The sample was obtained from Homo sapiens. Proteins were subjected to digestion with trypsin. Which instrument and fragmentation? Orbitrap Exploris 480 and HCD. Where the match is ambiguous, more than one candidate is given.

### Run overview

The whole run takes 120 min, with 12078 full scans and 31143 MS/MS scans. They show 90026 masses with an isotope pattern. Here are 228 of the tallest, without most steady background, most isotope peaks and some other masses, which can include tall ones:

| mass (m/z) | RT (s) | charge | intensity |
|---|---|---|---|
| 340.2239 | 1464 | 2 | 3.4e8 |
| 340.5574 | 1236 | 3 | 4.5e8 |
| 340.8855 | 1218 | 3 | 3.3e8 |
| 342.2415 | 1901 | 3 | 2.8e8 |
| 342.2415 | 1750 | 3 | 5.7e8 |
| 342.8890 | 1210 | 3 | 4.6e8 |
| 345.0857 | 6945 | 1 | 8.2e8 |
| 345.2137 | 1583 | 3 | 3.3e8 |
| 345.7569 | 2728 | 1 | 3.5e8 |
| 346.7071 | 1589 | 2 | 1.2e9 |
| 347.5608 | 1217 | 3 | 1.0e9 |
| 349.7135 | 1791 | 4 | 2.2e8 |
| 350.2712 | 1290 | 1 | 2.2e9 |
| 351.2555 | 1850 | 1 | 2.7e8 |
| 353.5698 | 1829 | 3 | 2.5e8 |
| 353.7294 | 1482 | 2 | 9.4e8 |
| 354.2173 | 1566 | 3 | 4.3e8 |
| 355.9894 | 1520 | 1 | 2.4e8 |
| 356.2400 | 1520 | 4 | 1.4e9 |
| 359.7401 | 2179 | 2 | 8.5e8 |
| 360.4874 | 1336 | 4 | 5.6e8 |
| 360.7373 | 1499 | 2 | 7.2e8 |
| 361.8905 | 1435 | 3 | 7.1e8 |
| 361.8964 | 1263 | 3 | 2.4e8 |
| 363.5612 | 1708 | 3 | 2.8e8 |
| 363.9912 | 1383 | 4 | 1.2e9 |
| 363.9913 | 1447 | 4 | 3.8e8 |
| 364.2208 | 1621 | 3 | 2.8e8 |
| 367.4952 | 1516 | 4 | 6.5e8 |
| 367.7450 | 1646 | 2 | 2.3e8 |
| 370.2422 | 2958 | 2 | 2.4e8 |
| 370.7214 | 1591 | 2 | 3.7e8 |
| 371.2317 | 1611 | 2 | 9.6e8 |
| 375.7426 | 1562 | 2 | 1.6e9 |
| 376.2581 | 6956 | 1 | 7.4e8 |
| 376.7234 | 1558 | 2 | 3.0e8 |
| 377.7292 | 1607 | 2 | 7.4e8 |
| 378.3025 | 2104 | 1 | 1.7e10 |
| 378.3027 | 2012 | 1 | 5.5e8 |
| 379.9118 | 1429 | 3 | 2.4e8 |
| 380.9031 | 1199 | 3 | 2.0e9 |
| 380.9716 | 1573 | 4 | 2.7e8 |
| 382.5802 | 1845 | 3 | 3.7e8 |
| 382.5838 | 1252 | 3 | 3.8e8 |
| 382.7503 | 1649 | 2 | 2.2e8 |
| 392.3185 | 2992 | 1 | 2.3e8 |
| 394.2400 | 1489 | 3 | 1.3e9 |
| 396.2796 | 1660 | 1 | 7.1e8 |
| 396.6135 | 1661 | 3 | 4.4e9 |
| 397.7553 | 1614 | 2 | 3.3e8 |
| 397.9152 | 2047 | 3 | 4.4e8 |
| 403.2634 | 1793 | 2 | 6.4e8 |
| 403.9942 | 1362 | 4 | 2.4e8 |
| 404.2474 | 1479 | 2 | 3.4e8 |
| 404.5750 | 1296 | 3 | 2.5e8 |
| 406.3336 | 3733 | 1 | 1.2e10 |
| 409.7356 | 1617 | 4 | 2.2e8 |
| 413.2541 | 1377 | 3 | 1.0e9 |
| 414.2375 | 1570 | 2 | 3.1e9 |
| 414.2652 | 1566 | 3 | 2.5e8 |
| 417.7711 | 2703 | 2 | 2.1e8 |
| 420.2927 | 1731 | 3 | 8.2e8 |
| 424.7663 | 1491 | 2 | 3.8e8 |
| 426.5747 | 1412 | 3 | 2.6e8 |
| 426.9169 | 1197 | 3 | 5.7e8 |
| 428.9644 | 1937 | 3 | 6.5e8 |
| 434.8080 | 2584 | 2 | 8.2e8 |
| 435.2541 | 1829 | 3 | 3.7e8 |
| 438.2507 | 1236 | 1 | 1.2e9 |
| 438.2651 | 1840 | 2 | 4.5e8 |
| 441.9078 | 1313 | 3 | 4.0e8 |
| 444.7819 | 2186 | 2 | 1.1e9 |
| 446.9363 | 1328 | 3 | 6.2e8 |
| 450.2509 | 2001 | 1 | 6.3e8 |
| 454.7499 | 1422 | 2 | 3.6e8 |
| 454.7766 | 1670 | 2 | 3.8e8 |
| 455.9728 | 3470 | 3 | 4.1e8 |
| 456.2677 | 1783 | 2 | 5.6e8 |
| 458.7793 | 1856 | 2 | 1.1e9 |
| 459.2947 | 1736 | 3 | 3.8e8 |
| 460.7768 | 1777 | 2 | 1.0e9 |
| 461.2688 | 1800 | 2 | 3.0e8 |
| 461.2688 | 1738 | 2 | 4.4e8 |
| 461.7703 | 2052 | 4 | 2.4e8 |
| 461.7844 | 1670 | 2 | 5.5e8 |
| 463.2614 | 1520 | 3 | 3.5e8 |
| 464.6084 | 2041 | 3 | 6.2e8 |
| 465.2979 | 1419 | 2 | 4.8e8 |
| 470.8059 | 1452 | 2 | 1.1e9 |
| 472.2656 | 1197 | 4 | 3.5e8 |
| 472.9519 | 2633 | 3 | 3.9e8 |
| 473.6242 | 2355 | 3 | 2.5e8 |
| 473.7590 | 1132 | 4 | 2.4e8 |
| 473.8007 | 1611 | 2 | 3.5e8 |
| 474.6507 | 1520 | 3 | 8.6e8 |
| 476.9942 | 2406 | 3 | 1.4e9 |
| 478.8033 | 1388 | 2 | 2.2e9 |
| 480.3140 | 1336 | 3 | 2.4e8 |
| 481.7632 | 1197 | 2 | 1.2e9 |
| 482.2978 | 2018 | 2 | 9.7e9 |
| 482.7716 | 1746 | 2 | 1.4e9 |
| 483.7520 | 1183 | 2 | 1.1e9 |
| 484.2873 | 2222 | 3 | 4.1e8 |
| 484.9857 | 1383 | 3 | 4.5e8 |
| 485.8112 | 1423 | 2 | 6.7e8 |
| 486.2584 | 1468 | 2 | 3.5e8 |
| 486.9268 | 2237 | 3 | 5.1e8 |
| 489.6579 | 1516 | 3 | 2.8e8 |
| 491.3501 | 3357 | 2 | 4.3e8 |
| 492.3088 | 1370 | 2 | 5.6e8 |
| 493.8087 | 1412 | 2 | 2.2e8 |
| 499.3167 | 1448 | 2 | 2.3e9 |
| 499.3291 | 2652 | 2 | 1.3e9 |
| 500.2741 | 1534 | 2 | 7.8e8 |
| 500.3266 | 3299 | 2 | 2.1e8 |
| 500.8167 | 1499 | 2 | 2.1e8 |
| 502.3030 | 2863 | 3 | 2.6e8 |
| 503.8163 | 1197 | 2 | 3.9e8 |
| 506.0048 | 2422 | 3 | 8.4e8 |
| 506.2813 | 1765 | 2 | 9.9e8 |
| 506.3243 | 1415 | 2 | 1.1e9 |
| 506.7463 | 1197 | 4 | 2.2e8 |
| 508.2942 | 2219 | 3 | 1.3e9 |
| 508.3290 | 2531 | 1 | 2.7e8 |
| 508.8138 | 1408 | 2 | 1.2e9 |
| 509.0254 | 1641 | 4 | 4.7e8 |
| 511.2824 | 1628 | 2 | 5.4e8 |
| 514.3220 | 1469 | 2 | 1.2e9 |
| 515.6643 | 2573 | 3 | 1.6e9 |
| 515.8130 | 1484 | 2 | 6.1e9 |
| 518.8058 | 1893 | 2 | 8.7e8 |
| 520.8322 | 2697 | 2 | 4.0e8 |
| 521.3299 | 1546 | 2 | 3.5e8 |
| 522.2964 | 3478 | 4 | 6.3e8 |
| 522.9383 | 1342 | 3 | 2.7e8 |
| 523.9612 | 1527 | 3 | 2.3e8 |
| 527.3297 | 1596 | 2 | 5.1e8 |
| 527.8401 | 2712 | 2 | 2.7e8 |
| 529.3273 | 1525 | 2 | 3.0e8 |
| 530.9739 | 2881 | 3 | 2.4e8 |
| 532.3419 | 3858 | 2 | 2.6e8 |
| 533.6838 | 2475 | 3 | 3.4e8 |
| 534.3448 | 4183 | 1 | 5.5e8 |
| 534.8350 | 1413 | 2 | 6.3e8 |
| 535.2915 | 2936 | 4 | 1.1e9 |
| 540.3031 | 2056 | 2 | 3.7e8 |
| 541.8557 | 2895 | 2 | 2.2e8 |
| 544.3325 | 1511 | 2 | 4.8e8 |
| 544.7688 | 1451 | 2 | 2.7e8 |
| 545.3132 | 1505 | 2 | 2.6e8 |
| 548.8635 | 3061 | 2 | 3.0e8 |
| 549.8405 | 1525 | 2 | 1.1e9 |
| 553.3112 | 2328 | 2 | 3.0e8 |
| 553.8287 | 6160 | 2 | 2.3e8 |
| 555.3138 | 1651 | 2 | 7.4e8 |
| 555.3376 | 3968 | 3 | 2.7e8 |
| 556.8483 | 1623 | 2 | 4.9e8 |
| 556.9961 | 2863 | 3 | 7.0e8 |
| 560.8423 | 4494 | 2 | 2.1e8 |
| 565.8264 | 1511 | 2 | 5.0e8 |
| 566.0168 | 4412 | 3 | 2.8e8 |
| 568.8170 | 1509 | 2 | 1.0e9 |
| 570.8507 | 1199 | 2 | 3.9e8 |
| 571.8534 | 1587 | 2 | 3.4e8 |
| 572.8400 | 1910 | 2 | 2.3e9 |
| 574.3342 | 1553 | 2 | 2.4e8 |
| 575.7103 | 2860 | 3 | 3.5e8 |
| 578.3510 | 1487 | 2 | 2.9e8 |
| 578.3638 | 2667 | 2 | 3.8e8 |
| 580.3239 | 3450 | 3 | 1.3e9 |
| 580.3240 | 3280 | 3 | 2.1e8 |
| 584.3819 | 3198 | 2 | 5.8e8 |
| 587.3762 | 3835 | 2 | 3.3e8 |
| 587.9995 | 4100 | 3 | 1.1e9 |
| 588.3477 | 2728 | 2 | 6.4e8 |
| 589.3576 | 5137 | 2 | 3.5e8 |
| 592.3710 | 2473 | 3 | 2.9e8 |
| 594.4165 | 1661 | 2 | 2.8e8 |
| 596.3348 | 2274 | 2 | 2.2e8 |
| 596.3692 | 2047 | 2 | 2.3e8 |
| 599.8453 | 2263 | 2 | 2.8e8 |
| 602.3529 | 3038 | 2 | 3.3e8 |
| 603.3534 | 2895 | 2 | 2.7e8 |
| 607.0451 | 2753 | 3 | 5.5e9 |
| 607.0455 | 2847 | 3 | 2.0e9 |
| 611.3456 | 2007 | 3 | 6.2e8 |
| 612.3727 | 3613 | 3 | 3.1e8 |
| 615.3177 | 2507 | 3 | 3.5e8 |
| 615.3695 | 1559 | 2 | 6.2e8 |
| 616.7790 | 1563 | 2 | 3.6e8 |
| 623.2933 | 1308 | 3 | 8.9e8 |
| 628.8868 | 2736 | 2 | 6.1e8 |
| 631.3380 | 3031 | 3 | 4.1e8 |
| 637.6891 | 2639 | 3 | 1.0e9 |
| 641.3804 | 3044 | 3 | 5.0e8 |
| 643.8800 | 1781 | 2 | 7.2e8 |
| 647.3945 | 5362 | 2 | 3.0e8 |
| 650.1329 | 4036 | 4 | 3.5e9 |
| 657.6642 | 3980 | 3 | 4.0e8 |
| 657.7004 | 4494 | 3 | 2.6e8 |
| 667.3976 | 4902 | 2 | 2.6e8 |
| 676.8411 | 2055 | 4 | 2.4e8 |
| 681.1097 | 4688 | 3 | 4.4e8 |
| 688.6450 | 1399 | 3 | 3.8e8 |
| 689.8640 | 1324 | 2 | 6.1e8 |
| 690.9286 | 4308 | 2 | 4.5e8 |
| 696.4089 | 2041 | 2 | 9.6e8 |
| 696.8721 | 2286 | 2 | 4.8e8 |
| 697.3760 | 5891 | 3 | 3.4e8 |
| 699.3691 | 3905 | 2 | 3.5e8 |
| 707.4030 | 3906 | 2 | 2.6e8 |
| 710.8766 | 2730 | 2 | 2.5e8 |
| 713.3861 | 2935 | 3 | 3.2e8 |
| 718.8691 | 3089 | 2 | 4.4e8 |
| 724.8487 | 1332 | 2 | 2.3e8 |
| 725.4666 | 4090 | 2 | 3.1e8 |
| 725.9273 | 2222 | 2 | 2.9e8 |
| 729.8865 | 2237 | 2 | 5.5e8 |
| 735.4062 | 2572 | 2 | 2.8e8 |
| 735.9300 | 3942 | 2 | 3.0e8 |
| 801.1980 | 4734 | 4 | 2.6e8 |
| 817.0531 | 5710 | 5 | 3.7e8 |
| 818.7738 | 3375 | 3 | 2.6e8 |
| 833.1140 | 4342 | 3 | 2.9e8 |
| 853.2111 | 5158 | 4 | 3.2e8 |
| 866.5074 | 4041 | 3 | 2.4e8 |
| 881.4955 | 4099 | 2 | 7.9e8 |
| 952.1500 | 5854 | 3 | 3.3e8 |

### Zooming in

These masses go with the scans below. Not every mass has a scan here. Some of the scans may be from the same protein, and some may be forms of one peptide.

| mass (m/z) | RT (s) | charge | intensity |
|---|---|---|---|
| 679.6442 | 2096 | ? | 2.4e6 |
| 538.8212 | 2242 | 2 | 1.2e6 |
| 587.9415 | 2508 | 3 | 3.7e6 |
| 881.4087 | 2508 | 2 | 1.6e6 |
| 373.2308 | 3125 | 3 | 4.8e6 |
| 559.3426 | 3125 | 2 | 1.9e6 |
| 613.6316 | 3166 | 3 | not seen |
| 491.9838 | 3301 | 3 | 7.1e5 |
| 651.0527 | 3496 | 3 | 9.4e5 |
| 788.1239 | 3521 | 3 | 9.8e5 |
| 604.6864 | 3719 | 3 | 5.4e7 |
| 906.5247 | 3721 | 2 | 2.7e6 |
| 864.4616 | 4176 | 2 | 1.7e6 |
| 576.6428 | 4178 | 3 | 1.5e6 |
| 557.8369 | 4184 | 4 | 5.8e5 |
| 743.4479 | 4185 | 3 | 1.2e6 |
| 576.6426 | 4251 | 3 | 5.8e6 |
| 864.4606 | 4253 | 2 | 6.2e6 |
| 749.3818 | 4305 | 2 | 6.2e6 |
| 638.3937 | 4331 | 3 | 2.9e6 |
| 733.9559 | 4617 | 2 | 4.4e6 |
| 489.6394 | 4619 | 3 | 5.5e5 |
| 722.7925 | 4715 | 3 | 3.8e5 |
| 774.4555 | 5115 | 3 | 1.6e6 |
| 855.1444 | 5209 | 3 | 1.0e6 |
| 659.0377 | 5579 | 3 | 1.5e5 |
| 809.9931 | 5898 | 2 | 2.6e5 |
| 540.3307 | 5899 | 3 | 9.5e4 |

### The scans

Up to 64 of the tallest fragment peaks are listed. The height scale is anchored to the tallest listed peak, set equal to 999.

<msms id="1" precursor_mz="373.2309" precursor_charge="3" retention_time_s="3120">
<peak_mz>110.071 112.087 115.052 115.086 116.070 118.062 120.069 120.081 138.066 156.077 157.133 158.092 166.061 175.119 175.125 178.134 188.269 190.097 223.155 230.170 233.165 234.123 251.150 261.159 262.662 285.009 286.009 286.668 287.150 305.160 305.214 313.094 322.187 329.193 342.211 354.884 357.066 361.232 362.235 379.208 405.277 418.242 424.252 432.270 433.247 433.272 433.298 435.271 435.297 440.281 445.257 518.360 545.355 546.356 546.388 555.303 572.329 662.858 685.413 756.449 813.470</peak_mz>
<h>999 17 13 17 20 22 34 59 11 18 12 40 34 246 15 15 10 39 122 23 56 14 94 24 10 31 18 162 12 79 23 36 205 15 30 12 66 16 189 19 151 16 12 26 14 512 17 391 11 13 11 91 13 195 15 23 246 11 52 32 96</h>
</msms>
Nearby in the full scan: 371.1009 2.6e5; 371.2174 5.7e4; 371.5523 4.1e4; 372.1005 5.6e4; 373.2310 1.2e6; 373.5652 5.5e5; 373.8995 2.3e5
Assigned peaks:
175.119	y1
322.187	y2
435.271	y3
572.329	y4
286.668	y4++
685.413	y5
756.449	y6
362.235	b1
433.272	b2
546.356	b3
342.211	b4++
158.092	y1-NH3
305.160	y2-NH3
418.242	y3-NH3
555.303	y4-NH3
405.277	a2
518.360	a3
223.155	internal-IH-CO
233.165	internal-IF-CO
251.150	internal-IH
261.159	internal-IF
110.071	Imm-H
112.087	Imm-R-NH3
120.081	Imm-F
305.214	tag ion
Proposed sequence: (tmtpro)-GAIHIFR
Confidence: firm
Next best: none

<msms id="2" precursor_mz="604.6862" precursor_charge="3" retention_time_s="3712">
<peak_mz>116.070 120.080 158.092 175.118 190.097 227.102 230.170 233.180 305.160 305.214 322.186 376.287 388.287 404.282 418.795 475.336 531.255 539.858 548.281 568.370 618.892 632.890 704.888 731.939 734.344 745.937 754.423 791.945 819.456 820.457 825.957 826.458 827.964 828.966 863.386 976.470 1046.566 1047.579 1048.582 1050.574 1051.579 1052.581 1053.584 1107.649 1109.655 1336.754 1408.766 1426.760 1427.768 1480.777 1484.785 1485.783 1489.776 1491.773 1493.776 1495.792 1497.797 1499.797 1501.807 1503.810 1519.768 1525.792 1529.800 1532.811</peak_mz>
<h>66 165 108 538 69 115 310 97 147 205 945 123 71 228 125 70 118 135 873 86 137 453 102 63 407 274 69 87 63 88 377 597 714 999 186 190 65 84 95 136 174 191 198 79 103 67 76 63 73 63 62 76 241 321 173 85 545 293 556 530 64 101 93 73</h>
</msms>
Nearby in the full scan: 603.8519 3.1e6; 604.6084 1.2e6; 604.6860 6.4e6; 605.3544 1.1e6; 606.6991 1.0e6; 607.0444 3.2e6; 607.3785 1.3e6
Assigned peaks:
175.118	y1
322.186	y2
548.281	y4
734.344	y6
863.386	y7
976.470	y8
1408.766	y9
704.888	y9++
404.282	b1
418.795	b2++
475.336	b3++
539.858	b4++
568.370	b5++
632.890	b6++
745.937	b8++
158.092	y1-NH3
305.160	y2-NH3
531.255	y4-NH3
376.287	a1
120.080	Imm-F
305.214	tag ion
Proposed sequence: (tmtpro)-VK(tmtpro)IEGEPEFR
Confidence: firm
Next best: none

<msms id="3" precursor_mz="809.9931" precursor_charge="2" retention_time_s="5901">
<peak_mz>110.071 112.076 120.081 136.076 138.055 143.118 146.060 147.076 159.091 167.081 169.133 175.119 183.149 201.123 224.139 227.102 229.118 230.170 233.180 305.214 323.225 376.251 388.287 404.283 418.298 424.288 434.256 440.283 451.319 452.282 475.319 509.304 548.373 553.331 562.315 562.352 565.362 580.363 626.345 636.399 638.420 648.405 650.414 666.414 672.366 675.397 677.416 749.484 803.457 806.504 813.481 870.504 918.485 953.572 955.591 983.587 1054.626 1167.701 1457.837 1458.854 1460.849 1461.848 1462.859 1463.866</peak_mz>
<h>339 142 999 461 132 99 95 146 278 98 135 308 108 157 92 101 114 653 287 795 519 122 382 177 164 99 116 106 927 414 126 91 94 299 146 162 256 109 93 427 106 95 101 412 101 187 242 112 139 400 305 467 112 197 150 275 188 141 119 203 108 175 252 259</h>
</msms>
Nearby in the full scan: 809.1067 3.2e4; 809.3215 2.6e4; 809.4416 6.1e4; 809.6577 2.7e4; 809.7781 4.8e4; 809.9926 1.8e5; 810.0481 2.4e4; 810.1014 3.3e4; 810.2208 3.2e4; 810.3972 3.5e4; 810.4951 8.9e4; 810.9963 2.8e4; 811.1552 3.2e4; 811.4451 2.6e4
Assigned peaks:
451.319	y1
565.362	y2
636.399	y3
749.484	y4
806.504	y5
953.572	y6
1167.701	y8
452.282	b1
553.331	b2
666.414	b3
813.481	b4
870.504	b5
983.587	b6
1054.626	b7
648.405	b3-H2O
424.288	a1
638.420	a3
955.591	a6
120.081	Imm-F
305.214	tag ion
Proposed sequence: (tmtpro)-FTLFGIANK(tmtpro)
Confidence: firm
Next best: none

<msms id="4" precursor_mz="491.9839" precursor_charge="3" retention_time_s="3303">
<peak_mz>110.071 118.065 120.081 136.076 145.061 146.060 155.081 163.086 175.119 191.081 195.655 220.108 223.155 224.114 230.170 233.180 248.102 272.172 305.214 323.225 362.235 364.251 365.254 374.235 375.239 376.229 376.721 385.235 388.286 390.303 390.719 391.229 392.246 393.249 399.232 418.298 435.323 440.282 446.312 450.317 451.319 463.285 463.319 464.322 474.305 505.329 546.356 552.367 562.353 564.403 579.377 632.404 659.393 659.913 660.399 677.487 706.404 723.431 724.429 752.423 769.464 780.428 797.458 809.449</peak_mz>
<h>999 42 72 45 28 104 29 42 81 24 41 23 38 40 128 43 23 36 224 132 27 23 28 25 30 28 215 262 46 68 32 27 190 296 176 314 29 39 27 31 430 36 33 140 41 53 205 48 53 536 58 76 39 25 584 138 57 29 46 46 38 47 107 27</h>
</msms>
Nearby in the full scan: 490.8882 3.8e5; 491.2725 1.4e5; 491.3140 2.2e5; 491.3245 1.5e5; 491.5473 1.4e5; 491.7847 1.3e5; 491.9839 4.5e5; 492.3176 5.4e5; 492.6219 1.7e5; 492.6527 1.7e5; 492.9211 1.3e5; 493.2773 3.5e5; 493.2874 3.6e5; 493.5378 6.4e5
Assigned peaks:
451.319	y1
564.403	y2
677.487	y3
418.298	b1
546.356	b2
660.399	b3
797.458	b4
399.232	b4++
780.428	b4-NH3
390.719	b4-NH3++
390.303	a1
632.404	a3
769.464	a4
110.071	Imm-H
305.214	tag ion
Proposed sequence: (tmtpro)-LQNHILK(tmtpro)
Confidence: firm
Next best: none

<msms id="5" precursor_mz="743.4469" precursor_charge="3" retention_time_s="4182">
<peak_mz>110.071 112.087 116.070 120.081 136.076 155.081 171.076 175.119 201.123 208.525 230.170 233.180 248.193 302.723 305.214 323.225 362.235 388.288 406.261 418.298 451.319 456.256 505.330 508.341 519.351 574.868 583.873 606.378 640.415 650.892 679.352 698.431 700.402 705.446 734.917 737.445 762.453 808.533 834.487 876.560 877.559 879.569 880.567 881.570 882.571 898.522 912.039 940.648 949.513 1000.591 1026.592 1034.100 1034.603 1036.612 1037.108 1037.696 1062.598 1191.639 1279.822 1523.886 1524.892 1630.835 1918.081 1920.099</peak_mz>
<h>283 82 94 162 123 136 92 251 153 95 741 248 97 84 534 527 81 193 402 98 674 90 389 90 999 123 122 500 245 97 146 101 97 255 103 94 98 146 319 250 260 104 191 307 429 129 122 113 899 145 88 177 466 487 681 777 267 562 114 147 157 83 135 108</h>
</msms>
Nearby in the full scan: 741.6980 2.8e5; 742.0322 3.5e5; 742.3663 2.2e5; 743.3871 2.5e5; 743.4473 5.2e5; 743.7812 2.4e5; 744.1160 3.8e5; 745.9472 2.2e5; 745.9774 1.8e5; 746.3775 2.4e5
Assigned peaks:
451.319	y1
940.648	y3
1037.696	y4
519.351	y4++
583.873	y5++
1279.822	y6
640.415	y6++
1523.886	y8
762.453	y8++
912.039	y11++
406.261	b1
505.330	b2
606.378	b3
705.446	b4
834.487	b5
949.513	b6
1062.598	b7
1191.639	b8
574.868	y5-H2O++
1034.603	a7
737.445	prec-H2O+++
155.081	internal-PG
201.123	internal-VT
305.214	tag ion
1524.892	y8 M+1
Proposed sequence: (tmtpro)-TVTVEDLEPGK(tmtpro)K(tmtpro)
Confidence: firm
Next best: none

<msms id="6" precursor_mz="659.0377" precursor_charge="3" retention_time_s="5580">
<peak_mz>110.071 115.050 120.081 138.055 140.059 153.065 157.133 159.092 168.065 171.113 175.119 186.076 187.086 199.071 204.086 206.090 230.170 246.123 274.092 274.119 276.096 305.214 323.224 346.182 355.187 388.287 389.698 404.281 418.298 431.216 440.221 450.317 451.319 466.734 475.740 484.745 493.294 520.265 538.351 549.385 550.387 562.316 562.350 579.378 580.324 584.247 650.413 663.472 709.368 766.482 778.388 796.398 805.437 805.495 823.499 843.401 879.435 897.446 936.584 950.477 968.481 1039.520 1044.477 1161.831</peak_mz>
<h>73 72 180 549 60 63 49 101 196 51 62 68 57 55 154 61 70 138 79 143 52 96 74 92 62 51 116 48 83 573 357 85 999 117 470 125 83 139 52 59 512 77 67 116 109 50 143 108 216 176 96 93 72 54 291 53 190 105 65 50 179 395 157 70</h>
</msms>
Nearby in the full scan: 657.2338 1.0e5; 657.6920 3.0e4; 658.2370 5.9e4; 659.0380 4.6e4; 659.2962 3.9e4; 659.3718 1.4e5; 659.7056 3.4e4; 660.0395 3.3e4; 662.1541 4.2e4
Assigned peaks:
451.319	y1
550.387	y2
663.472	y3
766.482	y4
823.499	y5
936.584	y6
493.294	b2
580.324	b3
709.368	b4
796.398	b5
897.446	b6
968.481	b7
1039.520	b8
562.316	b3-H2O
778.388	b5-H2O
879.435	b6-H2O
950.477	b7-H2O
274.119	internal-LGC
305.214	tag ion
Proposed sequence: (tmtpro)-STSESTAALGCLVK(tmtpro)
Confidence: firm
Next best: none

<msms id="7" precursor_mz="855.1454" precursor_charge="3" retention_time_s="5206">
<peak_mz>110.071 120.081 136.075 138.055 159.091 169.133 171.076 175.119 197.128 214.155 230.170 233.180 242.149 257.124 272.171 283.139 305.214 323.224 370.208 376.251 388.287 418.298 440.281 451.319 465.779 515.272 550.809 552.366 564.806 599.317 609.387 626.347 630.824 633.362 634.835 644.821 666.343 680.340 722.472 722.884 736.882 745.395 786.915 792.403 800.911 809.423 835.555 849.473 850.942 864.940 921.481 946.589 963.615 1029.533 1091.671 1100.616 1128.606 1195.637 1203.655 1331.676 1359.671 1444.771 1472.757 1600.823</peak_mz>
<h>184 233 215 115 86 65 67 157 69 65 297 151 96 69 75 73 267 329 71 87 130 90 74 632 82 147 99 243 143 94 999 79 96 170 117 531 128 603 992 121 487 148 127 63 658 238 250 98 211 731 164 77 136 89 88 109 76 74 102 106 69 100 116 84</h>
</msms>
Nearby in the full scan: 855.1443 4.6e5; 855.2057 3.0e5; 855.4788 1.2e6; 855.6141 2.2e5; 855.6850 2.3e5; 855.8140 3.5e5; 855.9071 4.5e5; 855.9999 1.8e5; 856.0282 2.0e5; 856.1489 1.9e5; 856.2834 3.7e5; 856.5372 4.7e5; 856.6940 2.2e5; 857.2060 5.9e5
Assigned peaks:
451.319	y1
552.366	y2
609.387	y3
722.472	y4
835.555	y5
963.615	y6
1091.671	y7
633.362	b3
1029.533	b7
515.272	b7++
1128.606	b8
564.806	b8++
644.821	b9++
1359.671	b10
680.340	b10++
1472.757	b11
736.882	b11++
1600.823	b12
800.911	b12++
864.940	b13++
921.481	b14++
946.589	y6-NH3
792.403	b12-NH3++
1100.616	a8
1331.676	a10
1444.771	a11
849.473	prec-NH3+++
214.155	internal-LQ-CO
242.149	internal-LQ
257.124	internal-QQ
283.139	internal-QGP
370.208	internal-LQQ
305.214	tag ion
Proposed sequence: (tmtpro)-GRDQGPNVC(cam)ALQQILGTK(tmtpro)
Confidence: firm
Next best: none

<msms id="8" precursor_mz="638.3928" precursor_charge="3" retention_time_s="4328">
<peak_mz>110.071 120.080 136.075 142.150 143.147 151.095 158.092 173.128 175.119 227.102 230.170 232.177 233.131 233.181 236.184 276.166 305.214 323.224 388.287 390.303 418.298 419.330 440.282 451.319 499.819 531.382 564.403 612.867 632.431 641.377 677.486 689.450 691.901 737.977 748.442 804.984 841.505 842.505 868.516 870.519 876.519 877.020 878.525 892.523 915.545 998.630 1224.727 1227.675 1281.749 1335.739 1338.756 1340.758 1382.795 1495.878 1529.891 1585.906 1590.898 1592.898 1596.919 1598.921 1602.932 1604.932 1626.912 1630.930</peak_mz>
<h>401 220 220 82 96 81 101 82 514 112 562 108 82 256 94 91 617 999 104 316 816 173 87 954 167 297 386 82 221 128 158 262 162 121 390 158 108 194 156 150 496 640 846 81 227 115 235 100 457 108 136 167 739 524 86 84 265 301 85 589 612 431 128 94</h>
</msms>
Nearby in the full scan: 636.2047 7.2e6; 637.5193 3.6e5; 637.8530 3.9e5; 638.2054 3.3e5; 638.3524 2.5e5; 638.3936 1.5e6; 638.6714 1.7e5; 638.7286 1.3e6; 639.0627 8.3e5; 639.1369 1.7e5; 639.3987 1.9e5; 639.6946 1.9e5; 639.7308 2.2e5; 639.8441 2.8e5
Assigned peaks: -
Proposed sequence: unknown

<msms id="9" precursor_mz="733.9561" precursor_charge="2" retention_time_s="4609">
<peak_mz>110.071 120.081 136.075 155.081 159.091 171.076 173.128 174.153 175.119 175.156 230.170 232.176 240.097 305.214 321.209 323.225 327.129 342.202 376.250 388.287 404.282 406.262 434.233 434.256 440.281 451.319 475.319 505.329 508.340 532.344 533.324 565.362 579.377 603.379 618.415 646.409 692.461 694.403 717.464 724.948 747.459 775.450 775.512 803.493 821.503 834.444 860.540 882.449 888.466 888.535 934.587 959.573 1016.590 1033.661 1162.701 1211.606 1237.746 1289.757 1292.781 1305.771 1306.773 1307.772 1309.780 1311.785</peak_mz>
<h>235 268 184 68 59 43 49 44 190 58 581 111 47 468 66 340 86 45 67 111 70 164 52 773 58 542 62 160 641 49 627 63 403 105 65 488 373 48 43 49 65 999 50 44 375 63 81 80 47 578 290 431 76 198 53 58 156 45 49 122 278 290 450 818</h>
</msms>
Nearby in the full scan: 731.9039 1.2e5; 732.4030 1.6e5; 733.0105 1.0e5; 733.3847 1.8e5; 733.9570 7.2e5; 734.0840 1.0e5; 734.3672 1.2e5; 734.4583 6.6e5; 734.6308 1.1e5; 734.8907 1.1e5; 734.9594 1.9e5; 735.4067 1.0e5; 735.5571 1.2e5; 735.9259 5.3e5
Assigned peaks:
451.319	y1
508.340	y2
579.377	y3
692.461	y4
821.503	y5
934.587	y6
1033.661	y7
434.256	b1
533.324	b2
646.409	b3
775.450	b4
888.535	b5
959.573	b6
1016.590	b7
803.493	y5-H2O
406.262	a1
505.329	a2
618.415	a3
747.459	a4
860.540	a5
724.948	prec-H2O++
342.202	internal-VIE
305.214	tag ion
Proposed sequence: (tmtpro)-Q(deam)VIELAGK(tmtpro)
Confidence: firm
Next best: none

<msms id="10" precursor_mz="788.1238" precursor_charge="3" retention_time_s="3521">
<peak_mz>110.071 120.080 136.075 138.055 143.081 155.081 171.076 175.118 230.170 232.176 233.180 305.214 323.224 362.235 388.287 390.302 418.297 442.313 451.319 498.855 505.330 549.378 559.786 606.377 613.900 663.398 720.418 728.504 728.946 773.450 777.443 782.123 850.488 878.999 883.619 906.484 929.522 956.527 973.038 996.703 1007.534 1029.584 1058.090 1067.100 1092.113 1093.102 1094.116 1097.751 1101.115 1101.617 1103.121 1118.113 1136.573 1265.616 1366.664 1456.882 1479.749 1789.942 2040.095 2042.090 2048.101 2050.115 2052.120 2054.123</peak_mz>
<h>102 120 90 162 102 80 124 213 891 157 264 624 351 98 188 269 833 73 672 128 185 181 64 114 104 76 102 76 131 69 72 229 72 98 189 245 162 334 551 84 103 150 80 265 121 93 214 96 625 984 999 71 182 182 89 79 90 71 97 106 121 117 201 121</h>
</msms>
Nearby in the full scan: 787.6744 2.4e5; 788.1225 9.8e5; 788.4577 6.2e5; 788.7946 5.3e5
Assigned peaks:
451.319	y1
883.619	y2
442.313	y2++
996.703	y3
498.855	y3++
1097.751	y4
549.378	y4++
613.900	y5++
1456.882	y7
728.946	y7++
850.488	y10++
878.999	y11++
929.522	y12++
973.038	y13++
418.297	b1
505.330	b2
606.377	b3
663.398	b4
720.418	b5
777.443	b6
906.484	b7
1007.534	b8
1136.573	b9
1265.616	b10
1366.664	b11
1479.749	b12
956.527	b13++
390.302	a1
782.123	prec-H2O+++
305.214	tag ion
Proposed sequence: (tmtpro)-ISTGGGETEETLK(tmtpro)K(tmtpro)
Confidence: firm
Next best: none

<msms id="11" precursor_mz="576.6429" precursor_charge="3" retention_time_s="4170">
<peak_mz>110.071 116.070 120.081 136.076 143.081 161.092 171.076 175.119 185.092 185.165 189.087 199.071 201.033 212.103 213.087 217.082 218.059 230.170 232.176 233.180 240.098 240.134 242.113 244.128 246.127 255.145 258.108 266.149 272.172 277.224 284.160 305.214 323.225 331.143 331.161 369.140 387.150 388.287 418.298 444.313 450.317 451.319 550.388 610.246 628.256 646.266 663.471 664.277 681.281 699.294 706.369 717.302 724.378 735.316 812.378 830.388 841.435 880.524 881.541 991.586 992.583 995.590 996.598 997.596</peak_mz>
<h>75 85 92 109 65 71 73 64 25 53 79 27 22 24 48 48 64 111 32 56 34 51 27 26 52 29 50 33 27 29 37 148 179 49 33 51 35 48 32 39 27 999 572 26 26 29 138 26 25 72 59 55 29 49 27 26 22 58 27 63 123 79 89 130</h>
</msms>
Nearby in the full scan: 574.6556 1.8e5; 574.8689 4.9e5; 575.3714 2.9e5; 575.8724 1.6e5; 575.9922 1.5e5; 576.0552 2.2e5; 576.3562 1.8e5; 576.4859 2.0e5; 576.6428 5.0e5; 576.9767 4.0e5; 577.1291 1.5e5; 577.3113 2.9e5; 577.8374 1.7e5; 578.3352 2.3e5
Relative to scan 6, this peptide measures about 247.18 Da lighter. The peaks in common include scan 6's y1, y2 and y3.
Assigned peaks:
451.319	y1
550.388	y2
663.471	y3
880.524	y5
189.087	b2
664.277	b7
735.316	b8
171.076	b2-H2O
258.108	b3-H2O
387.150	b4-H2O
646.266	b7-H2O
717.302	b8-H2O
830.388	b9-H2O
161.092	a2
143.081	internal-AA
199.071	internal-SE-H2O
217.082	internal-SE
218.059	internal-GC(cam)
244.128	internal-TAA
331.143	internal-LGC(cam)
331.161	internal-STAA
305.214	tag ion
Proposed sequence: STSESTAALGC(cam)LVK(tmtpro)
Confidence: firm
Next best: none

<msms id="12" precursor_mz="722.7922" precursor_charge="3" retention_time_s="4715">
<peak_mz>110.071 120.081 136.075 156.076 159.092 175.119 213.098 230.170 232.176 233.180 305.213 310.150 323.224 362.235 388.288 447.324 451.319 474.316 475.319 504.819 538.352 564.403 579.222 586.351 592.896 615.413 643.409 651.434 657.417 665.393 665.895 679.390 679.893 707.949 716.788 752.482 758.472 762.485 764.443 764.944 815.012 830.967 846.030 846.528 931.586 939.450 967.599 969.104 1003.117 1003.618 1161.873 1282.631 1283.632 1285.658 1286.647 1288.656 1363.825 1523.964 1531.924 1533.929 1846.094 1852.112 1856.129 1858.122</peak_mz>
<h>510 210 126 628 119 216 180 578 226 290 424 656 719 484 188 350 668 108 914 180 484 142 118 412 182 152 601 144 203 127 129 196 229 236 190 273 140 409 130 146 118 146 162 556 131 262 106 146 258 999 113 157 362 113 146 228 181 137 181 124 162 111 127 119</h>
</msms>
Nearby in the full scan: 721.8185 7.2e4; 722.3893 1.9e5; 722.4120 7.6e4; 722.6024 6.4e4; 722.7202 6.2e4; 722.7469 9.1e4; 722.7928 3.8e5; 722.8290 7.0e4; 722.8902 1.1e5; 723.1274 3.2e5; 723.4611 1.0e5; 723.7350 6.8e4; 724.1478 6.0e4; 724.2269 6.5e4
Assigned peaks:
451.319	y1
538.352	y2
651.434	y3
752.482	y4
592.896	y5++
657.417	y6++
1523.964	y8
762.485	y8++
846.528	y10++
362.235	b1
475.319	b2
643.409	b4
707.949	b8++
758.472	b9++
815.012	b10++
447.324	a2
615.413	a4
716.788	prec-H2O+++
305.213	tag ion
Proposed sequence: (tmtpro)-GLPAPIEK(tmtpro)TISK(tmtpro)
Confidence: firm
Next best: none

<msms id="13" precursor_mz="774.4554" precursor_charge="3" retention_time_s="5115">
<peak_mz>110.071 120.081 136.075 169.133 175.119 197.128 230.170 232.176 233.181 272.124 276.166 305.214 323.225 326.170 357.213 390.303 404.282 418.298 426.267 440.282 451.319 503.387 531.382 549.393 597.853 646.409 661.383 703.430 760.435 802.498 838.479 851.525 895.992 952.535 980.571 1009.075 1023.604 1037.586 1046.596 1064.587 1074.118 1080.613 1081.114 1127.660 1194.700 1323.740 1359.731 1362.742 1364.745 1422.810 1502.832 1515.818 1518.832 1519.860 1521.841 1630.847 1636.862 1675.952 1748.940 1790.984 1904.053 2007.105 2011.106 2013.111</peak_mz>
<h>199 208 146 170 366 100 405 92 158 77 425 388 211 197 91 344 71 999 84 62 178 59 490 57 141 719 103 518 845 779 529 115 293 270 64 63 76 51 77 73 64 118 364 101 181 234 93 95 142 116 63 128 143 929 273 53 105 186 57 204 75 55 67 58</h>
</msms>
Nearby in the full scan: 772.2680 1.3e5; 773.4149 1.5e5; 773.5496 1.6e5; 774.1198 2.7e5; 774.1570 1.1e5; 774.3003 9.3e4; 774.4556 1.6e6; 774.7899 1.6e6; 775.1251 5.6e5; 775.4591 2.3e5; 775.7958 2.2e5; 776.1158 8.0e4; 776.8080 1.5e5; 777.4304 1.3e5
Assigned peaks:
175.119	y1
276.166	y2
851.525	y4
426.267	y4++
980.571	y5
1194.700	y7
597.853	y7++
1323.740	y8
1422.810	y9
1519.860	y10
760.435	y10++
1675.952	y12
838.479	y12++
1790.984	y13
895.992	y13++
1904.053	y14
952.535	y14++
418.298	b1
531.382	b2
646.409	b3
703.430	b4
802.498	b5
1127.660	b8
1023.604	b13++
1074.118	b14++
1064.587	y6-NH3
1502.832	y10-NH3
390.303	a1
503.387	a2
169.133	internal-VP-CO
197.128	internal-VP
272.124	internal-DGV
326.170	internal-PVE
305.214	tag ion
Proposed sequence: (tmtpro)-IIDGVPVEITEK(tmtpro)E(me)TR
Confidence: good
Next best: none

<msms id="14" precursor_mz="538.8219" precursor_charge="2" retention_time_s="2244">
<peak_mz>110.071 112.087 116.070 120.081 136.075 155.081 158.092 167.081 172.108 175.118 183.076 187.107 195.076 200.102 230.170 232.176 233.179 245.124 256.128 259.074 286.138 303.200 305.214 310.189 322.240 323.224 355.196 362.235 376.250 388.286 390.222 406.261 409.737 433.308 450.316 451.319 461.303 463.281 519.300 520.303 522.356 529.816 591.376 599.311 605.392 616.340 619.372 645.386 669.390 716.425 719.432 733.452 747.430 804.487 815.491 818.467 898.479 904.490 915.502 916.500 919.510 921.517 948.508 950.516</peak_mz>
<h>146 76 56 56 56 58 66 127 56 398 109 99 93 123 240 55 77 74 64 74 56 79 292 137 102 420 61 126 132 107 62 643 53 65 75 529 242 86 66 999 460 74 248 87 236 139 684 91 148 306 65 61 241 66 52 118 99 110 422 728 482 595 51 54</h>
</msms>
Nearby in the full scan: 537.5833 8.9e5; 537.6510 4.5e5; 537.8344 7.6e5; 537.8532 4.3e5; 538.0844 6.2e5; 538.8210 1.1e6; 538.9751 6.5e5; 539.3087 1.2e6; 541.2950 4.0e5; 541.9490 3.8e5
Assigned peaks:
175.118	y1
616.340	y6
362.235	b1
461.303	b2
645.386	b4
716.425	b5
815.491	b6
158.092	y1-NH3
245.124	y2-NH3
599.311	y6-NH3
433.308	a2
529.816	prec-H2O++
112.087	Imm-R-NH3
305.214	tag ion
Proposed sequence: (tmtpro)-GVPSAVSR
Confidence: good
Next best: none

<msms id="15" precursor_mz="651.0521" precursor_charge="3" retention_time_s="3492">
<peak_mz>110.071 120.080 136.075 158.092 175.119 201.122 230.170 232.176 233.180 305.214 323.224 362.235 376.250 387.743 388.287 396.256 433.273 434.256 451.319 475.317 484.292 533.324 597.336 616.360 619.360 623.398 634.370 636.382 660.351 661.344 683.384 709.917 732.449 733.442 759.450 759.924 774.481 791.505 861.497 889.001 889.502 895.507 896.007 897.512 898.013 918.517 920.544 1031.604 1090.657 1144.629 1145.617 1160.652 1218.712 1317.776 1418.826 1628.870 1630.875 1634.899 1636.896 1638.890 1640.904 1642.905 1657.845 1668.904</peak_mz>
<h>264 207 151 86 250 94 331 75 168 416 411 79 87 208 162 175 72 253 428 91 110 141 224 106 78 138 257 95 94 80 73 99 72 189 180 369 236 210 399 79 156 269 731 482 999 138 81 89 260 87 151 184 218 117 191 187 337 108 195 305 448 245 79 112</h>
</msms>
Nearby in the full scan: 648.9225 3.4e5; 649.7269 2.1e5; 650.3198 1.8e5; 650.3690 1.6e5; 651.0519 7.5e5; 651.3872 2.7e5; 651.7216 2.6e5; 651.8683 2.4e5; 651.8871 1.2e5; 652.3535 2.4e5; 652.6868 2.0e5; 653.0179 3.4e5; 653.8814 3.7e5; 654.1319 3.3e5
Assigned peaks:
451.319	y1
791.505	y4
396.256	y4++
920.544	y5
1090.657	y7
1218.712	y8
1317.776	y9
1418.826	y10
709.917	y10++
759.450	y11++
434.256	b1
533.324	b2
634.370	b3
733.442	b4
861.497	b5
918.517	b6
1031.604	b7
1160.652	b8
774.481	y4-NH3
387.743	y4-NH3++
616.360	b3-H2O
305.214	tag ion
Proposed sequence: (tmtpro)-EVTVQGLEPSRK(tmtpro)
Confidence: firm
Next best: none

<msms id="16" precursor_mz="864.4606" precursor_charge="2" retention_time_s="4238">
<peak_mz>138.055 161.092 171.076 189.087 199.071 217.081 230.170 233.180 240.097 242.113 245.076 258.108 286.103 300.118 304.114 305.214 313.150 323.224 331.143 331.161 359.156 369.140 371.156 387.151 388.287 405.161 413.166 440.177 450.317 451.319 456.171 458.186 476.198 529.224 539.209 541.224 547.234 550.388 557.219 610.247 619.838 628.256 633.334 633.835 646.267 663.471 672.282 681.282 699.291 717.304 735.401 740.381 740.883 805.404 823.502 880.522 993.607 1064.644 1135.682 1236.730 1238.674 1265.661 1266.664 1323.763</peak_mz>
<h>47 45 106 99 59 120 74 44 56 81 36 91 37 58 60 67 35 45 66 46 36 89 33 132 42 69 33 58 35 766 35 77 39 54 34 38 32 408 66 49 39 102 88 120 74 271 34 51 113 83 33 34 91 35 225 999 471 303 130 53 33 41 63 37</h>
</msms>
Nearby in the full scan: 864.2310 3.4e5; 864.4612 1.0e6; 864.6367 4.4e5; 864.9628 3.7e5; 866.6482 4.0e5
The same neutral mass as scan 11, in a different charge state. The peaks in common include scan 11's b2, y1, y2, y3 and y5.
Assigned peaks:
451.319	y1
550.388	y2
663.471	y3
823.502	y4
880.522	y5
993.607	y6
1064.644	y7
1135.682	y8
1236.730	y9
1323.763	y10
189.087	b2
405.161	b4
171.076	b2-H2O
258.108	b3-H2O
387.151	b4-H2O
646.267	b7-H2O
717.304	b8-H2O
161.092	a2
199.071	internal-SE-H2O
217.081	internal-SE
286.103	internal-SES-H2O
304.114	internal-SES
331.143	internal-LGC(cam)
331.161	internal-STAA
305.214	tag ion
Proposed sequence: STSESTAALGC(cam)LVK(tmtpro)
Confidence: firm
Next best: none

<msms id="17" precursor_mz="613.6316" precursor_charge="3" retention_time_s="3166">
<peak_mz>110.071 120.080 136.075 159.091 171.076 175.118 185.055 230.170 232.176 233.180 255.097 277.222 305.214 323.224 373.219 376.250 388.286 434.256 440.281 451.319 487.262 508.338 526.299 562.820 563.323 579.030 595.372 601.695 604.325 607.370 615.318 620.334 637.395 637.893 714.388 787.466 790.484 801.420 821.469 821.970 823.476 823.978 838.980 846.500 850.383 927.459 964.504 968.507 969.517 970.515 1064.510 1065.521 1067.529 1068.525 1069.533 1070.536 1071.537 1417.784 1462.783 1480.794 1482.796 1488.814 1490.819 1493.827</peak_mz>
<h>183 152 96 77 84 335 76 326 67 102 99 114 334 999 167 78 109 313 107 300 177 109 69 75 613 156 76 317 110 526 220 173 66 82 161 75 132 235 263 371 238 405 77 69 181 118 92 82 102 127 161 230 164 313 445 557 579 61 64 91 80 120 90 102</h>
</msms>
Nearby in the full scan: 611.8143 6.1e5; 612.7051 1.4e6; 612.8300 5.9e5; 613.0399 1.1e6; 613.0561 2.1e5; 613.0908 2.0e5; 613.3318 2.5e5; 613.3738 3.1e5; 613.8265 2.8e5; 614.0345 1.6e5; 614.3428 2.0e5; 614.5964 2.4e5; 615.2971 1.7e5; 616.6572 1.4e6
Assigned peaks:
175.118	y1
373.219	y3
487.262	y4
615.318	y5
714.388	y6
801.420	y7
434.256	b1
620.334	b2
850.383	b4
159.091	Imm-W
305.214	tag ion
Proposed sequence: (tmtpro)-EWN(deam)DSTSVQNPTR
Confidence: good
Next best: none

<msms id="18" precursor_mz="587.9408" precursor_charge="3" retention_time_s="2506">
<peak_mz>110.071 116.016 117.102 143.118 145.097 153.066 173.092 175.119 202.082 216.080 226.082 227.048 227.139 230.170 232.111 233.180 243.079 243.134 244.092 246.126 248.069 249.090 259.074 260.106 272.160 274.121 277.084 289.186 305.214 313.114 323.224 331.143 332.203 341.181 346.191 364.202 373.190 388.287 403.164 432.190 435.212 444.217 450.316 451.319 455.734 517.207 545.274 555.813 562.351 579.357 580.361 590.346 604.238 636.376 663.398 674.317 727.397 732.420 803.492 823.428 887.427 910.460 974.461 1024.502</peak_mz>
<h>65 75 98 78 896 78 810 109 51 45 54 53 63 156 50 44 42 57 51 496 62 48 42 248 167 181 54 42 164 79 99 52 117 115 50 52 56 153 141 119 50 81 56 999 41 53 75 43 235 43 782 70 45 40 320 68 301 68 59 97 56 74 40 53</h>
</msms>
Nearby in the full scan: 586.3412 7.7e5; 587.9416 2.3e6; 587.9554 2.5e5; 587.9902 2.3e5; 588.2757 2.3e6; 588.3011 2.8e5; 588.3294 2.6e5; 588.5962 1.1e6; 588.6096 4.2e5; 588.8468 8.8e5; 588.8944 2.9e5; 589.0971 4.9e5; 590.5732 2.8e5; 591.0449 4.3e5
Assigned peaks:
451.319	y1
580.361	y2
727.397	y3
364.202	y3++
887.427	y4
444.217	y4++
974.461	y5
173.092	b2
272.160	b3
432.190	b4
545.274	b5
674.317	b6
562.351	y2-H2O
663.398	y3-CH4SO
332.203	y3-CH4SO++
823.428	y4-CH4SO
435.212	y4-H2O++
910.460	y5-CH4SO
1024.502	y6-CH4SO
145.097	a2
202.082	internal-NS
226.082	internal-EN-H2O
232.111	internal-VC(cam)-CO
243.134	internal-IE
244.092	internal-EN
246.126	internal-C(cam)I-CO
248.069	internal-SC(cam)
249.090	internal-M(ox)E-CO
259.074	internal-M(ox)E-H2O
260.106	internal-VC(cam)
274.121	internal-C(cam)I
277.084	internal-M(ox)E
331.143	internal-AVC(cam)
373.190	internal-VC(cam)I
403.164	internal-C(cam)IE
517.207	internal-C(cam)IEN
305.214	tag ion
Proposed sequence: TAVC(cam)IENSC(cam)M(ox)EK(tmtpro)
Confidence: firm
Next best: none

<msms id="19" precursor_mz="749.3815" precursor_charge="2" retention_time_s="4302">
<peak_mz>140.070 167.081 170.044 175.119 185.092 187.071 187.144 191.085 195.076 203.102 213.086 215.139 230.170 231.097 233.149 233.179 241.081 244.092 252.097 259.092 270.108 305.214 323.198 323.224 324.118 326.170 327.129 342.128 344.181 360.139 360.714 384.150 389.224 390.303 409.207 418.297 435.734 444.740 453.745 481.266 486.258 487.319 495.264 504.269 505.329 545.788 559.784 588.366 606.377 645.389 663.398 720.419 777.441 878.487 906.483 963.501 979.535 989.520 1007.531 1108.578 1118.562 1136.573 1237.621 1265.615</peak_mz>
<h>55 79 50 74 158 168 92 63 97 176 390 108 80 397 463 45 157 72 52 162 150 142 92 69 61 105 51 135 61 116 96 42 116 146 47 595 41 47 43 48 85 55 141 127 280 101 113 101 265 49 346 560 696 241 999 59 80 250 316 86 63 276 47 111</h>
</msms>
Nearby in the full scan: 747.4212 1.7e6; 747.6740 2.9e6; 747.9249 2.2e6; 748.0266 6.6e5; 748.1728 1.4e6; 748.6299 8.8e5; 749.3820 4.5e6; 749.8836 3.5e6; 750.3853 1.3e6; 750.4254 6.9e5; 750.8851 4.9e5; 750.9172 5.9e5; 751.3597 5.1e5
Compared with scan 10, this peptide measures about 864.60 Da lighter. Recurring here: scan 10's b3, b4, b5, b6, b7, b8, b9 and b10. Shifted by that mass: that scan's y4 to 233.149 (y2 here).
Assigned peaks:
233.149	y2
418.297	b1
505.329	b2
606.377	b3
663.398	b4
720.419	b5
777.441	b6
906.483	b7
1007.531	b8
1136.573	b9
1265.615	b10
215.139	y2-H2O
344.181	y3-H2O
487.319	b2-H2O
588.366	b3-H2O
645.389	b4-H2O
989.520	b8-H2O
1118.562	b9-H2O
390.303	a1
878.487	a7
979.535	a8
1108.578	a9
1237.621	a10
187.071	internal-GE
203.102	internal-ET-CO
213.086	internal-ET-H2O
231.097	internal-ET
241.081	internal-EE-H2O
244.092	internal-GGE
259.092	internal-EE
342.128	internal-ETE-H2O
360.139	internal-ETE
305.214	tag ion
Proposed sequence: (tmtpro)-ISTGGGETEETL
Confidence: firm
Next best: none

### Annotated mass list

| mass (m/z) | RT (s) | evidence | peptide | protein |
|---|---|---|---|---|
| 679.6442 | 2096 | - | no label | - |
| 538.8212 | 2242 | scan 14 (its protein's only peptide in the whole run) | (tmtpro)-GVPSAVSR | TUBGCP3 (rests on one peptide) |
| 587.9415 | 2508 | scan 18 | TAVC(cam)IENSC(cam)M(ox)EK(tmtpro) | POSTN |
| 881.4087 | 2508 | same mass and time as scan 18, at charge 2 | TAVC(cam)IENSC(cam)M(ox)EK(tmtpro) | POSTN |
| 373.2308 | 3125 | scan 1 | (tmtpro)-GAIHIFR | POSTN |
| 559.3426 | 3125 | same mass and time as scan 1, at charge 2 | (tmtpro)-GAIHIFR | POSTN |
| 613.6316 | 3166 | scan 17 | (tmtpro)-EWN(deam)DSTSVQNPTR | SAMHD1 |
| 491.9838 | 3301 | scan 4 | (tmtpro)-LQNHILK(tmtpro) | POSTN |
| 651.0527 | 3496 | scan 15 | (tmtpro)-EVTVQGLEPSRK(tmtpro) | TNXB |
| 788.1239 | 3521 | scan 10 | (tmtpro)-ISTGGGETEETLK(tmtpro)K(tmtpro) | POSTN |
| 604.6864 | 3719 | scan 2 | (tmtpro)-VK(tmtpro)IEGEPEFR | POSTN |
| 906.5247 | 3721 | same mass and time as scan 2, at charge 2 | (tmtpro)-VK(tmtpro)IEGEPEFR | POSTN |
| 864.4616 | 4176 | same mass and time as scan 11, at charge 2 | STSESTAALGC(cam)LVK(tmtpro) | IGHG2 (or a close relative) |
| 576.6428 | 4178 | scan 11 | STSESTAALGC(cam)LVK(tmtpro) | IGHG2 (or a close relative) |
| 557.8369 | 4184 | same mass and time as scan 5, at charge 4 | (tmtpro)-TVTVEDLEPGK(tmtpro)K(tmtpro) | TNXB |
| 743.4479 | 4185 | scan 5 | (tmtpro)-TVTVEDLEPGK(tmtpro)K(tmtpro) | TNXB |
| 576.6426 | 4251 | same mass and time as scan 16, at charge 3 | STSESTAALGC(cam)LVK(tmtpro) | IGHG2 (or a close relative) |
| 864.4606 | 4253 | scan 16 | STSESTAALGC(cam)LVK(tmtpro) | IGHG2 (or a close relative) |
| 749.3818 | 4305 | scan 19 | (tmtpro)-ISTGGGETEETL | POSTN |
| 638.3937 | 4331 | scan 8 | no label | - |
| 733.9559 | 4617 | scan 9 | (tmtpro)-Q(deam)VIELAGK(tmtpro) | POSTN |
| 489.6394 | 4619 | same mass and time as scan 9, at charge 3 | (tmtpro)-Q(deam)VIELAGK(tmtpro) | POSTN |
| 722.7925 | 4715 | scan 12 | (tmtpro)-GLPAPIEK(tmtpro)TISK(tmtpro) | IGHG2 |
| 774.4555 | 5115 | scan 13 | (tmtpro)-IIDGVPVEITEK(tmtpro)E(me)TR | POSTN |
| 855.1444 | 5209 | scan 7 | (tmtpro)-GRDQGPNVC(cam)ALQQILGTK(tmtpro) | POSTN |
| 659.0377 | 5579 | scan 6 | (tmtpro)-STSESTAALGCLVK(tmtpro) | IGHG2 (or a close relative) |
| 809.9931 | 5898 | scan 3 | (tmtpro)-FTLFGIANK(tmtpro) | TNXB |
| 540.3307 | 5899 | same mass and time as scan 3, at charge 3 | (tmtpro)-FTLFGIANK(tmtpro) | TNXB |

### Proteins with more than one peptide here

- Scans 1, 2, 4, 7, 9, 10, 13, 18 and 19: 9 peptides of Periostin (POSTN, Q15063). These scans cover residues 36-53, 372-379, 429-435, 464-475, 483-489, 703-712, 736-750 and 765-778 of its 836 residues.
- Scans 3, 5 and 15: 3 peptides of Tenascin-X (TNXB, P22105). These scans cover residues 1225-1233, 3407-3418 and 3501-3512 of its 4244 residues.
- Scans 6, 11, 12 and 16: 2 peptides of Immunoglobulin heavy constant gamma 2 (IGHG2, P01859). These scans cover residues 17-30 and 206-217 of its 395 residues. 1 of the peptides could also come from a close relative.